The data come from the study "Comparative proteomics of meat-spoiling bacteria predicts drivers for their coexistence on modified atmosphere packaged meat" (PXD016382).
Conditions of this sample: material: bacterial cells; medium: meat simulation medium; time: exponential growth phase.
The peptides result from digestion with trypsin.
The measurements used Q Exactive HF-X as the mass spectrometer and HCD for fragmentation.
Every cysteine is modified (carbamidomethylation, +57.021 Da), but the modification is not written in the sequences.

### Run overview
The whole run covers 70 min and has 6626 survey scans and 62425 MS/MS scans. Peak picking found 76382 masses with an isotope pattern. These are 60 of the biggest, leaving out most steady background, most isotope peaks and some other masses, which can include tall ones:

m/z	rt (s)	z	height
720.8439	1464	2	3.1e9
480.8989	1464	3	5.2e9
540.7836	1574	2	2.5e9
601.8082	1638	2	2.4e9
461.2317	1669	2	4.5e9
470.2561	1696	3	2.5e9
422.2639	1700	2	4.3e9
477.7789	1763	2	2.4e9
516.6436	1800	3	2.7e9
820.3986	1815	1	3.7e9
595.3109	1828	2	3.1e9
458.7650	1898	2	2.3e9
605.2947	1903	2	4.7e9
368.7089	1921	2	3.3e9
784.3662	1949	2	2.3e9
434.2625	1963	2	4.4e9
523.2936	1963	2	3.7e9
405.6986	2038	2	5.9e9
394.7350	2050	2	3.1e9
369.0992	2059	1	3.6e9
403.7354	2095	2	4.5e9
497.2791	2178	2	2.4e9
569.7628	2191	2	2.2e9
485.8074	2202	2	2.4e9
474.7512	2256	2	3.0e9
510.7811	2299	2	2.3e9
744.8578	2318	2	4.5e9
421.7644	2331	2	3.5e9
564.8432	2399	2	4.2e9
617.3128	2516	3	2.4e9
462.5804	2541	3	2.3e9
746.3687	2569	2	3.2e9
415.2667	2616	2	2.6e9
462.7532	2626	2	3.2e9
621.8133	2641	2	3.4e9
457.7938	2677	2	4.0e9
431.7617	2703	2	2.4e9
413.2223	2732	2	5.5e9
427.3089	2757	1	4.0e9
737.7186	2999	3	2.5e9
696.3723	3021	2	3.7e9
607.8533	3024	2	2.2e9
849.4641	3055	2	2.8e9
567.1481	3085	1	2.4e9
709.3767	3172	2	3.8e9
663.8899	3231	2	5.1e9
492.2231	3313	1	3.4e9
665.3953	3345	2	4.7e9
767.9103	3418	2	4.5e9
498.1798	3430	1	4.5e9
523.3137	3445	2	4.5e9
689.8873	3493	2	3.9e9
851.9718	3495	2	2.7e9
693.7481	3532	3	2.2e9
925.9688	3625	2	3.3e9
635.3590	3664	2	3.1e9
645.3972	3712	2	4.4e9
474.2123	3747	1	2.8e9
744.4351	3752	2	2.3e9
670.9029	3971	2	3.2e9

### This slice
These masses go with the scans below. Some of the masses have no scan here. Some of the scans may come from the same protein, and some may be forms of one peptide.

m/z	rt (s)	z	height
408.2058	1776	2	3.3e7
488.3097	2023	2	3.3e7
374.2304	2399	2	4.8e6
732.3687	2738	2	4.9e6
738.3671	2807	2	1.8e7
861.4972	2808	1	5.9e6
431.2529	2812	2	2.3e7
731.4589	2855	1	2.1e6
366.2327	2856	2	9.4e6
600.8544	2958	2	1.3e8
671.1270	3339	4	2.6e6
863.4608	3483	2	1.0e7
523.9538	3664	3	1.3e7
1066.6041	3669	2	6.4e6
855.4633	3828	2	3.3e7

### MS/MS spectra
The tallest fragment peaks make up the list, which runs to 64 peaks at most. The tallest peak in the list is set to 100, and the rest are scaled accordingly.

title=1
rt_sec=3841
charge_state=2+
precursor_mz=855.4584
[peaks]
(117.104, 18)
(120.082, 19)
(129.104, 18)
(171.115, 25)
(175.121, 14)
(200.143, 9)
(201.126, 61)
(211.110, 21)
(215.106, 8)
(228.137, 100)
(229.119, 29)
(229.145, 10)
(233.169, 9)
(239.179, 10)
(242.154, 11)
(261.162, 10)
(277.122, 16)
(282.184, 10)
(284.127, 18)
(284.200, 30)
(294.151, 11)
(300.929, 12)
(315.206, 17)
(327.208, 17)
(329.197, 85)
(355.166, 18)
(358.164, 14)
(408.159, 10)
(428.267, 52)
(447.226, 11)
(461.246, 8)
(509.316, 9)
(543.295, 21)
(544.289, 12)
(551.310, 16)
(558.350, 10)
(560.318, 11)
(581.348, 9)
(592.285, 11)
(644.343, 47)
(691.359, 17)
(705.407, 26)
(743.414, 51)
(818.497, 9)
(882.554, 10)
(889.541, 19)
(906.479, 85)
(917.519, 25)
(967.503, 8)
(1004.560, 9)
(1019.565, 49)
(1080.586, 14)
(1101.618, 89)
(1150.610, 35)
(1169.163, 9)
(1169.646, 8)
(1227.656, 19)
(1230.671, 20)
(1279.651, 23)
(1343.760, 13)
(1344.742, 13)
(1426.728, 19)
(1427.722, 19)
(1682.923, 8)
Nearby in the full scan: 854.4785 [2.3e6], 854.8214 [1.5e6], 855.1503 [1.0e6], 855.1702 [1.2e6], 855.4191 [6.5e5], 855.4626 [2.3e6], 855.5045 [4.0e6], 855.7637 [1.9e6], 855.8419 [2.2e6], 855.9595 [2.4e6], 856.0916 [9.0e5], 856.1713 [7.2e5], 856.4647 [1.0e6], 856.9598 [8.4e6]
Hits: {"VAIFEMLYVTDVPGR": "99%"}
Protein: Transcription antitermination protein NusB (nusB, A0AAW9K3P9)
Marked peaks: 120.082: imm F | 171.115: b_2 | 175.121: y_1 | 201.126: int VT | 215.106: int DV | 233.169: int IF-CO | 261.162: int IF | 277.122: int FE | 284.200: b_3 | 329.197: y_3 | 428.267: y_4 | 461.246: int AIFE | 543.295: y_5 | 560.318: b_5 | 644.343: y_6 | 691.359: b_6 | 743.414: y_7 | 906.479: y_8 | 967.503: b_8 | 1019.565: y_9 | 1150.610: y_10 | 1279.651: y_11 | 1426.728: y_12 | 1427.722: y_12 iso1
Apparently also in the isolation window: VQVSIIKNPLQIEPDALFQLAAR, 3+, precursor 855.17. Ions: 228.137: b_2 | 327.208: b_3 | 818.497: y_7 | 882.554: b_8 | 889.541: y_8 | 1004.560: y_9 | 1101.618: y_10 | 1230.671: y_11

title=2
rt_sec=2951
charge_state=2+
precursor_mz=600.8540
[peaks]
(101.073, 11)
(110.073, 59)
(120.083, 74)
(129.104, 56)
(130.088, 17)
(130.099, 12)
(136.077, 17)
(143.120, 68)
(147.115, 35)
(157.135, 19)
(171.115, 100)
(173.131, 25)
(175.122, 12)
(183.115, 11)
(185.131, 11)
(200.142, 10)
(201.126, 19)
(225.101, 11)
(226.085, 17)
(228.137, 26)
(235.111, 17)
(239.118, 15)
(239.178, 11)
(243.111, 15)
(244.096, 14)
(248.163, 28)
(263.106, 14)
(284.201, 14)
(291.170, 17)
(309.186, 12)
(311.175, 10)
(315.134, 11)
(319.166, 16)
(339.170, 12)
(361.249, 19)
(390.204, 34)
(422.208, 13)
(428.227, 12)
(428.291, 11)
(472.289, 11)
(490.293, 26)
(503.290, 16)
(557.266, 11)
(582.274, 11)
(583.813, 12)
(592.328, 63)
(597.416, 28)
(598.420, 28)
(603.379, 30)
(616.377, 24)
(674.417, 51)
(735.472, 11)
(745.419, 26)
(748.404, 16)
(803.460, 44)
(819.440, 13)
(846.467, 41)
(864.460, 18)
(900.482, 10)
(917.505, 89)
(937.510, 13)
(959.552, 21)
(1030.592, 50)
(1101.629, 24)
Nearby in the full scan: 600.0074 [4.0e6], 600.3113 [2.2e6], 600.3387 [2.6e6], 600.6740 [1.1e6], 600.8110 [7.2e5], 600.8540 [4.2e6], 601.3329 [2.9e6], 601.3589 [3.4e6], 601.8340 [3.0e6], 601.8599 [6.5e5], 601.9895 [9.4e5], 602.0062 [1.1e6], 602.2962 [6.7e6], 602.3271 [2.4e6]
Hits: {"VALNEALEITK": "99%"}
Protein: Transcription antitermination protein NusB (nusB, A0AAW9K3P9)
Marked peaks: 129.104: y_1-H2O | 130.088: y_1-NH3 | 143.120: a_2 | 147.115: y_1 | 157.135: int AL-CO | 171.115: b_2 | 185.131: int AL | 200.142: int LN-CO | 226.085: int NE-H2O | 228.137: int LN | 244.096: int NE | 248.163: y_2 | 284.201: b_3 | 315.134: int NEA | 361.249: y_3 | 490.293: y_4 | 603.379: y_5 | 674.417: y_6 | 803.460: y_7 | 900.482: y_8-NH3 | 917.505: y_8 | 1030.592: y_9 | 1101.629: y_10

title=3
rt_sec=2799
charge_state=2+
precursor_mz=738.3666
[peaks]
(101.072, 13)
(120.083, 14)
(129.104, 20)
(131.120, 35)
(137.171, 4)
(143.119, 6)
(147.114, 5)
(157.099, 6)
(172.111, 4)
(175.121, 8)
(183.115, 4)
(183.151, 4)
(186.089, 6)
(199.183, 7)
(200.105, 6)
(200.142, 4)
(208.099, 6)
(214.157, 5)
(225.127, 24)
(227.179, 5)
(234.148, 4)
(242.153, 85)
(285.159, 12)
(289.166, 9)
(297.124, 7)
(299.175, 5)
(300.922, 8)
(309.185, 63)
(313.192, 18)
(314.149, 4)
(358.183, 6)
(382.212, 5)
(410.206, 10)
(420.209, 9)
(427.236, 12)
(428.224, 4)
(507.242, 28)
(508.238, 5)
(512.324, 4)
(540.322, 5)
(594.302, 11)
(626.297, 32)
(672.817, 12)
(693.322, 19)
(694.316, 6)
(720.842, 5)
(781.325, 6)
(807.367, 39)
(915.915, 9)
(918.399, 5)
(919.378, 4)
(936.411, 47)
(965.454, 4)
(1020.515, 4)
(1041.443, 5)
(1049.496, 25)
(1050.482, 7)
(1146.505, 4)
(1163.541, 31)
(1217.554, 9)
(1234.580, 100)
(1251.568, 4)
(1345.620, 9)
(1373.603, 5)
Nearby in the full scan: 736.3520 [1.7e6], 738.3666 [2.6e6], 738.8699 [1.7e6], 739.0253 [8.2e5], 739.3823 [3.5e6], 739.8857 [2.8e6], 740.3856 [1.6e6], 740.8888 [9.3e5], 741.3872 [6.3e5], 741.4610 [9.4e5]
Hits: {"IQANLENWSMNR": "99%"}
Protein: Transcription antitermination protein NusB (nusB, A0AAW9K3P9)
Marked peaks: 101.072: imm Q | 172.111: int QA-CO | 175.121: y_1 | 186.089: int AN | 200.105: int QA | 214.157: a_2 | 225.127: b_2-NH3 | 242.153: b_2 | 289.166: y_2 | 299.175: int ANL | 313.192: b_3 | 314.149: int QAN | 410.206: b_4-NH3 | 420.209: y_3 | 427.236: b_4 | 507.242: y_4 | 512.324: a_5 | 540.322: b_5 | 672.817: y_11-H2O²⁺ | 693.322: y_5 | 807.367: y_6 | 918.399: y_7-H2O | 919.378: y_7-NH3 | 936.411: y_7 | 1049.496: y_8 | 1146.505: y_9-NH3 | 1163.541: y_9 | 1217.554: y_10-NH3 | 1234.580: y_10 | 1345.620: y_11-NH3

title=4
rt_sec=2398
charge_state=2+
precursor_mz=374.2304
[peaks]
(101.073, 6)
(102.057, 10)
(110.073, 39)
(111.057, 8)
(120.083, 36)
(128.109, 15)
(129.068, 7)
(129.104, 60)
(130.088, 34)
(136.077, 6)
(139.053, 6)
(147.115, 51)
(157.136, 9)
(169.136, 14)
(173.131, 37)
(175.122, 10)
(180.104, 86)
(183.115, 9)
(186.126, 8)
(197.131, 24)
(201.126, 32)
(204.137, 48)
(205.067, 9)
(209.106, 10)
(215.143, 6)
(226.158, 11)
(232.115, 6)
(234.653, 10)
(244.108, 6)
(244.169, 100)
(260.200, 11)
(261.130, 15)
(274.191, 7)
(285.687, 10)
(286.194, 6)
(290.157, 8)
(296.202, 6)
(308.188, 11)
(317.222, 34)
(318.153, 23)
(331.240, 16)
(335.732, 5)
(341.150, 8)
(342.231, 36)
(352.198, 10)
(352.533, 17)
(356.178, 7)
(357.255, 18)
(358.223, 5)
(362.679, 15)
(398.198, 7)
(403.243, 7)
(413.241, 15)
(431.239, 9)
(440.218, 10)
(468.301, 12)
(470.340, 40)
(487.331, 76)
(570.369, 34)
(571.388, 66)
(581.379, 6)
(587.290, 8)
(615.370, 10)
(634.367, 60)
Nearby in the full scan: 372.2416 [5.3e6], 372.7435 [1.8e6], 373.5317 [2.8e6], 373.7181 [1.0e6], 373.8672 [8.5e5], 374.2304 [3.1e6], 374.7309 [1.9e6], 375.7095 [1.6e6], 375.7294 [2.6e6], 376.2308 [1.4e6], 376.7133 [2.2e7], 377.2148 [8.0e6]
Hits: {"LM[Oxidation]GLLGK": "99%"}
Protein: GNAT family N-acetyltransferase (RAK27_16165, A0AAW9JX29)
Marked peaks: 129.104: y_1-H2O | 130.088: y_1-NH3 | 147.115: y_1 | 186.126: y_2-H2O | 197.131: b_2-CH4SO | 204.137: y_2 | 244.169: y_5²⁺ | 261.130: b_2 | 290.157: a_3 | 317.222: y_3 | 318.153: b_3 | 342.231: precursor-CH4SO²⁺ | 403.243: a_4 | 431.239: b_4 | 487.331: y_5 | 570.369: y_6-CH4SO | 634.367: y_6

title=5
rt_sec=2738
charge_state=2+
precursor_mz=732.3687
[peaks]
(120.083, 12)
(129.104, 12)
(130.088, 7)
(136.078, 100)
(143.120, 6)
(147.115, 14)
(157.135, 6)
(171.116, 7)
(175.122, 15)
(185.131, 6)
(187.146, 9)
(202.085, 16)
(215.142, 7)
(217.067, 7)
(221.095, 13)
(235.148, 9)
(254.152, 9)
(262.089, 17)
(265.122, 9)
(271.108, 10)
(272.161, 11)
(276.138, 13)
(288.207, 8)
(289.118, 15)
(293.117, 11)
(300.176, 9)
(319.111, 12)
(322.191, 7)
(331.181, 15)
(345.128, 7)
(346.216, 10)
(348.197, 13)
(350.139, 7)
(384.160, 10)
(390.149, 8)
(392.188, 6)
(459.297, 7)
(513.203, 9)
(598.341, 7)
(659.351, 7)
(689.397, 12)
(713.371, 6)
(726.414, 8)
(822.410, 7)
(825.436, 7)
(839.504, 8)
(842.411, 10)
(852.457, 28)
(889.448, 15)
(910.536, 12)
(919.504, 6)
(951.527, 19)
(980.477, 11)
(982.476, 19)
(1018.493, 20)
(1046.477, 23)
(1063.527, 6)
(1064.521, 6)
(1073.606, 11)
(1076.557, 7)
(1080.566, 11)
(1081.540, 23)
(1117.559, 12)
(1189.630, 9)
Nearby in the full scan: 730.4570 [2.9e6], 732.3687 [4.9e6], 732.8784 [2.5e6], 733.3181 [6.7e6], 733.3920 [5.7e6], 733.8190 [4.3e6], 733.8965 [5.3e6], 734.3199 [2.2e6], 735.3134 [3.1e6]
Hits: {"YGYEVYTEIAQK": "99%"}
Protein: GNAT family N-acetyltransferase (RAK27_16165, A0AAW9JX29)
Marked peaks: 129.104: y_1-H2O | 130.088: y_1-NH3 | 136.078: imm Y | 147.115: y_1 | 221.095: b_2 | 346.216: y_3 | 350.139: int GYE | 384.160: b_3 | 392.188: int YEV | 459.297: y_4 | 513.203: b_4 | 689.397: y_6 | 852.457: y_7 | 951.527: y_8 | 1080.566: y_9
Apparently also in the isolation window: SNSMGM[Oxidation]EDYIFR, 2+, precursor 733.32. Ions: 175.122: y_1 | 202.085: b_2 | 289.118: b_3 | 322.191: y_2 | 598.341: y_4 | 713.371: y_5 | 842.411: y_6 | 1046.477: y_8

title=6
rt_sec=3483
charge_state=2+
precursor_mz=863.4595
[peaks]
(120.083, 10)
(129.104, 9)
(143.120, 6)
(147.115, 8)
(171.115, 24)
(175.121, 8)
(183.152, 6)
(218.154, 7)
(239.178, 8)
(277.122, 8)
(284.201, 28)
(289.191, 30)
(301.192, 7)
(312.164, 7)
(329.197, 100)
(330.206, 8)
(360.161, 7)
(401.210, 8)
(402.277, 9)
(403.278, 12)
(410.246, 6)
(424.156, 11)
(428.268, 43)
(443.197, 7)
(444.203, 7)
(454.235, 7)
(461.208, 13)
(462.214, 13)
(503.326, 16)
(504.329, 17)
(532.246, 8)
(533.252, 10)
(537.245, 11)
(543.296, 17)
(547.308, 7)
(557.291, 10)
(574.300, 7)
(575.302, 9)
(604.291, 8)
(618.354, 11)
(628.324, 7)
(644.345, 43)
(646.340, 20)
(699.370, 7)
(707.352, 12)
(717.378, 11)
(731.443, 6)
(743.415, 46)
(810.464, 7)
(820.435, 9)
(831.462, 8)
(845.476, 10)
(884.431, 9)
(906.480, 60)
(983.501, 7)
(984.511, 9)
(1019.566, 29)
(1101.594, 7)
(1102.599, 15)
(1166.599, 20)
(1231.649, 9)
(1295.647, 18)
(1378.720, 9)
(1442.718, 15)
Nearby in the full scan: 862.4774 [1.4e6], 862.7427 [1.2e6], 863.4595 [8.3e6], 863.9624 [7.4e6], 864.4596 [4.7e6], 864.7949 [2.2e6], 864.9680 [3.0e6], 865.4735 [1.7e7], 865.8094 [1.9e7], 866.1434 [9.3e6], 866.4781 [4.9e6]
Relative to scan 1, the neutral mass is about 16.00 Da heavier. Recurring here: scan 1's y_1, y_3, y_4, y_5, y_6, y_7, y_8 and y_9. Shifted by that mass: scan 1's b_6 to 707.352, b_8 to 983.501, y_10 to 1166.599, y_11 to 1295.647, y_12 to 1442.718.
Hits: {"VAIFEM[Oxidation]LYVTDVPGR": "99%"}
Protein: Transcription antitermination protein NusB (nusB, A0AAW9K3P9)
Marked peaks: 120.083: imm F | 143.120: a_2 | 171.115: b_2 | 175.121: y_1 | 277.122: int FE | 284.201: b_3 | 329.197: y_3 | 424.156: int FEM[Oxidation] | 428.268: y_4 | 537.245: int IFEM[Oxidation] | 543.296: y_5 | 644.345: y_6 | 707.352: b_6 | 743.415: y_7 | 820.435: b_7 | 831.462: precursor-CH4SO²⁺ | 906.480: y_8 | 983.501: b_8 | 984.511: b_8 iso1 | 1019.566: y_9 | 1102.599: y_10-CH4SO | 1166.599: y_10 | 1231.649: y_11-CH4SO | 1295.647: y_11 | 1378.720: y_12-CH4SO | 1442.718: y_12

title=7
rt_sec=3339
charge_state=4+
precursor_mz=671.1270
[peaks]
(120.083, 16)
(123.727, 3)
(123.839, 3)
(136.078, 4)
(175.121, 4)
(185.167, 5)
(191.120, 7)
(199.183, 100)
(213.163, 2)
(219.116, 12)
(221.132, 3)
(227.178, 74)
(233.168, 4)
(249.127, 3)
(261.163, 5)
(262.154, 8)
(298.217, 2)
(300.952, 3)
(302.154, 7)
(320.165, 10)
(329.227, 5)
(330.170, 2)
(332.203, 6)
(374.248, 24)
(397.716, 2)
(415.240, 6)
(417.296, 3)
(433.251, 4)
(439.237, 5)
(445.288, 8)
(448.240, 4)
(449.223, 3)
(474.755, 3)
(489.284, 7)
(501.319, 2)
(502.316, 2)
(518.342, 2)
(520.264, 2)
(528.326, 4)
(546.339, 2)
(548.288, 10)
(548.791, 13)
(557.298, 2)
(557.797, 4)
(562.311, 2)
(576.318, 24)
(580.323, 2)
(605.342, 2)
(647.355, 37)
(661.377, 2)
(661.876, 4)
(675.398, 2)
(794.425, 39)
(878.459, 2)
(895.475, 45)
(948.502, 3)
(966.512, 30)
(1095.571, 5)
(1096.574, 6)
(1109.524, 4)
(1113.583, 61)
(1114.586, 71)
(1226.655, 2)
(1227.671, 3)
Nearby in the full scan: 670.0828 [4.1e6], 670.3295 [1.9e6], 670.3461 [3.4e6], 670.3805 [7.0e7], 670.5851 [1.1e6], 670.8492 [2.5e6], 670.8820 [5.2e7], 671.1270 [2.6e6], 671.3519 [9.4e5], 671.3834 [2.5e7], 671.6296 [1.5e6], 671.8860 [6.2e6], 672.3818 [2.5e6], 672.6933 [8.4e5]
Hits: {"LYLHHILIMPSYQGQGLSQELLK": "55%"}
Protein: GNAT family N-acetyltransferase (RAK27_16165, A0AAW9JX29), if the peptide is right
Marked peaks: 136.078: imm Y | 502.316: y_4

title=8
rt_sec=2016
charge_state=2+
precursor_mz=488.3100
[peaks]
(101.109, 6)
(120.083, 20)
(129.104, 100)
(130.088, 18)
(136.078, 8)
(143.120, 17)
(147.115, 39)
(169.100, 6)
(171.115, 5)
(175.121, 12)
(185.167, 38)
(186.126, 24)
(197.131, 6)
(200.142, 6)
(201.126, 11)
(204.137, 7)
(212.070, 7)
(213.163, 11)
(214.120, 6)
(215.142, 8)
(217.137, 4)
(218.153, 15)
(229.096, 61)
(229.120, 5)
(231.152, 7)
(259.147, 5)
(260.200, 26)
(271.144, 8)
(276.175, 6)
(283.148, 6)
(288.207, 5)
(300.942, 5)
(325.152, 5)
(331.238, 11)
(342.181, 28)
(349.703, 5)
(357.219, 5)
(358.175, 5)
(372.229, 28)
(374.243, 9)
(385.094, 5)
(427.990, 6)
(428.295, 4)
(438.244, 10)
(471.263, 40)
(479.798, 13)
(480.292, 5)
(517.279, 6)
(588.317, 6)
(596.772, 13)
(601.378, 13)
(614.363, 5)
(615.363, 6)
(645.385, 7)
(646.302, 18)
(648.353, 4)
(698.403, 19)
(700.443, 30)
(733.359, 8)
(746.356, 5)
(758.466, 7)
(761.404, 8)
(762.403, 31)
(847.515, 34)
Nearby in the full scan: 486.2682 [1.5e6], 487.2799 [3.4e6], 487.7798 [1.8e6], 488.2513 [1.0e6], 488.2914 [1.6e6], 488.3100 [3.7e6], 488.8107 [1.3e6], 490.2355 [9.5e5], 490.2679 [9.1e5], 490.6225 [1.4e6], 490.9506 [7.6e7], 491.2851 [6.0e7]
Hits: {"KFVNGVLAK": "99%"}
Protein: Transcription antitermination protein NusB (nusB, A0AAW9K3P9)
Marked peaks: 101.109: a_1 | 120.083: imm F | 129.104: y_1-H2O | 130.088: y_1-NH3 | 147.115: y_1 | 200.142: y_2-H2O | 201.126: y_2-NH3 | 218.153: y_2 | 259.147: b_2-NH3 | 271.144: int VNG | 276.175: b_2 | 331.238: y_3 | 479.798: precursor-NH3²⁺ | 601.378: y_6 | 645.385: b_6 | 700.443: y_7 | 758.466: b_7 | 847.515: y_8

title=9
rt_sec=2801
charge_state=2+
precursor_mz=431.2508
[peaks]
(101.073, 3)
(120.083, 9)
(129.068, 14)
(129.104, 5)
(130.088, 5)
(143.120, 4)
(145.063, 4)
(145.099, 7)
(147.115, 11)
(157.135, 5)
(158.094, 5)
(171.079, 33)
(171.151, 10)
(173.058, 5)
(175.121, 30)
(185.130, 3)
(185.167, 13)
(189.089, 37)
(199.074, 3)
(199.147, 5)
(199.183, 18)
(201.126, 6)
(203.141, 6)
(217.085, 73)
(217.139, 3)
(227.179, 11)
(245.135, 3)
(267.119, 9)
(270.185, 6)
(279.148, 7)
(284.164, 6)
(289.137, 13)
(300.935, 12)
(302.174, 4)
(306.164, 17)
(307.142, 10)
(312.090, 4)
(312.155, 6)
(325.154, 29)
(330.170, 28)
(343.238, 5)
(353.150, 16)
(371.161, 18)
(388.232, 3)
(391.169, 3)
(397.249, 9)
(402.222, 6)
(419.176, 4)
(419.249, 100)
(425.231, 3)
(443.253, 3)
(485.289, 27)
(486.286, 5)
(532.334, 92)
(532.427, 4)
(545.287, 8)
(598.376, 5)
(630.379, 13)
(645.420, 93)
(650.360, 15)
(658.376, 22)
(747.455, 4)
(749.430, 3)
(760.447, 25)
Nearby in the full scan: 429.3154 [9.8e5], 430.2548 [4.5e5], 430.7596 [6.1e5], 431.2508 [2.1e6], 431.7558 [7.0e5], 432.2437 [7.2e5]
Hits: {"TDLIIMR": "99%"}
Protein: Transcription antitermination protein NusB (nusB, A0AAW9K3P9)
Marked peaks: 158.094: y_1-NH3 | 175.121: y_1 | 189.089: a_2 | 199.074: b_2-H2O | 199.183: int LI-CO | 217.085: b_2 | 217.139: int IM-CO | 227.179: int LI | 245.135: int IM | 289.137: y_2-NH3 | 302.174: a_3 | 306.164: y_2 | 330.170: b_3 | 402.222: y_3-NH3 | 419.249: y_3 | 443.253: b_4 | 532.334: y_4 | 645.420: y_5 | 760.447: y_6

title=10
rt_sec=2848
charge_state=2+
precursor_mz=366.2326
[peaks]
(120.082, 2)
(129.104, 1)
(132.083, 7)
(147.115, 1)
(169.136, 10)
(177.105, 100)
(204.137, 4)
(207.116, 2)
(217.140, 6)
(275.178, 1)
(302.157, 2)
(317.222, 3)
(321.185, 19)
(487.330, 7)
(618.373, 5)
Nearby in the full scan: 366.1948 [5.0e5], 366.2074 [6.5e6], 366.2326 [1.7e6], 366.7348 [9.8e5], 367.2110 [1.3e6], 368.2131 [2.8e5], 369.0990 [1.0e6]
Compared with scan 4, this peptide measures about 16.00 Da lighter. The peaks in common include scan 4's y_1, y_2, y_3 and y_5. Moved by the same mass: scan 4's b_3 to 302.157, y_6 to 618.373.
Hits: {"LMGLLGK": "99%"}
Protein: GNAT family N-acetyltransferase (RAK27_16165, A0AAW9JX29)
Marked peaks: 129.104: y_1-H2O | 147.115: y_1 | 204.137: y_2 | 217.140: a_2 | 302.157: b_3 | 317.222: y_3 | 487.330: y_5 | 618.373: y_6

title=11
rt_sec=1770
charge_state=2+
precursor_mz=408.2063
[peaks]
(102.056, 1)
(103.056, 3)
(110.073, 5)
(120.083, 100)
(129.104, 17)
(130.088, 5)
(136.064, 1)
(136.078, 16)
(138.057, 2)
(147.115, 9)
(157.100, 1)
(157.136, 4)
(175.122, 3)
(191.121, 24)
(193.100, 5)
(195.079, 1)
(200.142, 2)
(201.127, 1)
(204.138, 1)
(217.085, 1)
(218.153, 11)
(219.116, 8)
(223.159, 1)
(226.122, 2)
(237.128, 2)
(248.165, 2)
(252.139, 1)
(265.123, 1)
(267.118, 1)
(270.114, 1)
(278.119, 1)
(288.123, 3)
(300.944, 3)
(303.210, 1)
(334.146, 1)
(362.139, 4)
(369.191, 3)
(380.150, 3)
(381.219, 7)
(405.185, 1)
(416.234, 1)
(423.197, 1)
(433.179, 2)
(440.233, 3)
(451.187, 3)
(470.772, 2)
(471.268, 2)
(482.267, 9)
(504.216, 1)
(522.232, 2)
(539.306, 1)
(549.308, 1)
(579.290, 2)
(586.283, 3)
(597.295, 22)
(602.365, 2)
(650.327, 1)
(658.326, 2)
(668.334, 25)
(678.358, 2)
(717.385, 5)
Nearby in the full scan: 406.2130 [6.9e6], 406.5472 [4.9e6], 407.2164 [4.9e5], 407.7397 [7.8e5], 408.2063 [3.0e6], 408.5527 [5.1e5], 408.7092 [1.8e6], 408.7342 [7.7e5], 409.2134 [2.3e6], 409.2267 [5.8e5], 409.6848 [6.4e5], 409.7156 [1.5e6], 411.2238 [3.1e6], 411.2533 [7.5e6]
Hits: {"FADTYAK": "99%"}
Protein: GNAT family N-acetyltransferase (RAK27_16165, A0AAW9JX29)
Marked peaks: 120.083: imm F | 129.104: y_1-H2O | 130.088: y_1-NH3 | 136.078: imm Y | 147.115: y_1 | 191.121: a_2 | 200.142: y_2-H2O | 201.127: y_2-NH3 | 217.085: int DT | 218.153: y_2 | 219.116: b_2 | 237.128: int TY-CO | 265.123: int TY | 270.114: int ADT-H2O | 288.123: int ADT | 334.146: b_3 | 362.139: int DTY-H2O | 380.150: int DTY | 381.219: y_3 | 451.187: int ADTY | 482.267: y_4 | 579.290: y_5-H2O | 597.295: y_5 | 650.327: y_6-H2O | 668.334: y_6

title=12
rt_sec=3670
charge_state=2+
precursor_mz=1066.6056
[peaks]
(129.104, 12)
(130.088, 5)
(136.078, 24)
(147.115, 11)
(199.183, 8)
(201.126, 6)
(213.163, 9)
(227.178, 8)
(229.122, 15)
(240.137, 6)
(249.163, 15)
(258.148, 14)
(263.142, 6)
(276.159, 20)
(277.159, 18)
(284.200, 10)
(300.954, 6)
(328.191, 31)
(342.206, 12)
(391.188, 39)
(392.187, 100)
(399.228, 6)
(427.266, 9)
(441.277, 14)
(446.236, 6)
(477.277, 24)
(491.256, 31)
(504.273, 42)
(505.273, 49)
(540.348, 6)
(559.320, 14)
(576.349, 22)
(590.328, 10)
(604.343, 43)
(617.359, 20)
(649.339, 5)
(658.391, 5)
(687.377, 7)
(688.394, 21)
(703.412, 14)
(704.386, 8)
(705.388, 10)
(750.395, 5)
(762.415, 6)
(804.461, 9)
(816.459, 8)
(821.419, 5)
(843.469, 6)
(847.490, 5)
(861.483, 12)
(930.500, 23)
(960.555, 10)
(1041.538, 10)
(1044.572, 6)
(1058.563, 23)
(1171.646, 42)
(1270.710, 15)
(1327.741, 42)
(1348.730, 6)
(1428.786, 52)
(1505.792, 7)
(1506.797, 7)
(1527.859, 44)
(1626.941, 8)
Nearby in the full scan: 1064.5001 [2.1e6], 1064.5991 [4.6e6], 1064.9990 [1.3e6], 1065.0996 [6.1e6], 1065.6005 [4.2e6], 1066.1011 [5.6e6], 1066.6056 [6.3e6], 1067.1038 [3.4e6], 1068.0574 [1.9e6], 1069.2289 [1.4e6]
Hits: {"YLDLVVTGVLQNQAIIDEK picked at isotope +1": "99%"}
Protein: Transcription antitermination protein NusB (nusB, A0AAW9K3P9)
Marked peaks: 129.104: y_1-H2O | 130.088: y_1-NH3 | 136.078: imm Y | 147.115: y_1 | 199.183: int II-CO | 201.126: int VT | 213.163: int LV | 227.178: int II | 229.122: int LD | 249.163: a_2 | 258.148: y_2-H2O | 276.159: y_2 | 277.159: b_2 | 328.191: int DLV | 342.206: int LDL | 391.188: y_3 | 392.187: b_3 | 441.277: int LDLV | 477.277: a_4 | 504.273: y_4 | 505.273: b_4 | 576.349: a_5 | 604.343: b_5 | 617.359: y_5 | 688.394: y_6 | 703.412: b_6 | 804.461: b_7 | 816.459: y_7 | 843.469: b_8-H2O | 861.483: b_8 | 930.500: y_8 | 960.555: b_9 | 1041.538: y_9-NH3 | 1058.563: y_9 | 1171.646: y_10 | 1270.710: y_11 | 1327.741: y_12 | 1428.786: y_13 | 1527.859: y_14 | 1626.941: y_15

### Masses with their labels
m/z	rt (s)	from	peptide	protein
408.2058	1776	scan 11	FADTYAK	GNAT family N-acetyltransferase (A0AAW9JX29)
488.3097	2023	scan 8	KFVNGVLAK	nusB
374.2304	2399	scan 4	LM[Oxidation]GLLGK	GNAT family N-acetyltransferase (A0AAW9JX29)
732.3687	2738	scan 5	YGYEVYTEIAQK	GNAT family N-acetyltransferase (A0AAW9JX29)
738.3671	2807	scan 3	IQANLENWSMNR	nusB
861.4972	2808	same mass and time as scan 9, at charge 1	TDLIIMR	nusB
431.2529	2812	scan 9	TDLIIMR	nusB
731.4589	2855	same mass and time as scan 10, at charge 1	LMGLLGK	GNAT family N-acetyltransferase (A0AAW9JX29)
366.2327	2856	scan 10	LMGLLGK	GNAT family N-acetyltransferase (A0AAW9JX29)
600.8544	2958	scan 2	VALNEALEITK	nusB
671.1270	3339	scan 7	LYLHHILIMPSYQGQGLSQELLK (uncertain)	GNAT family N-acetyltransferase (A0AAW9JX29), if the peptide is right
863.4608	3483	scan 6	VAIFEM[Oxidation]LYVTDVPGR	nusB
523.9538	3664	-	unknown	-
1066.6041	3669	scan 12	YLDLVVTGVLQNQAIIDEK picked at isotope +1	nusB
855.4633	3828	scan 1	VAIFEMLYVTDVPGR	nusB

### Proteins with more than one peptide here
- Scans 1, 2, 3, 6, 8, 9 and 12: 6 peptides of Transcription antitermination protein NusB (nusB, A0AAW9K3P9). These scans cover residues 53-83, 87-119 and 128-136 of its 142 residues.
- Scans 4, 5, 10 and 11: 3 peptides of GNAT family N-acetyltransferase (RAK27_16165, A0AAW9JX29). These scans cover residues 11-17, 112-118 and 143-154 of its 156 residues. Scan 7 may belong here too.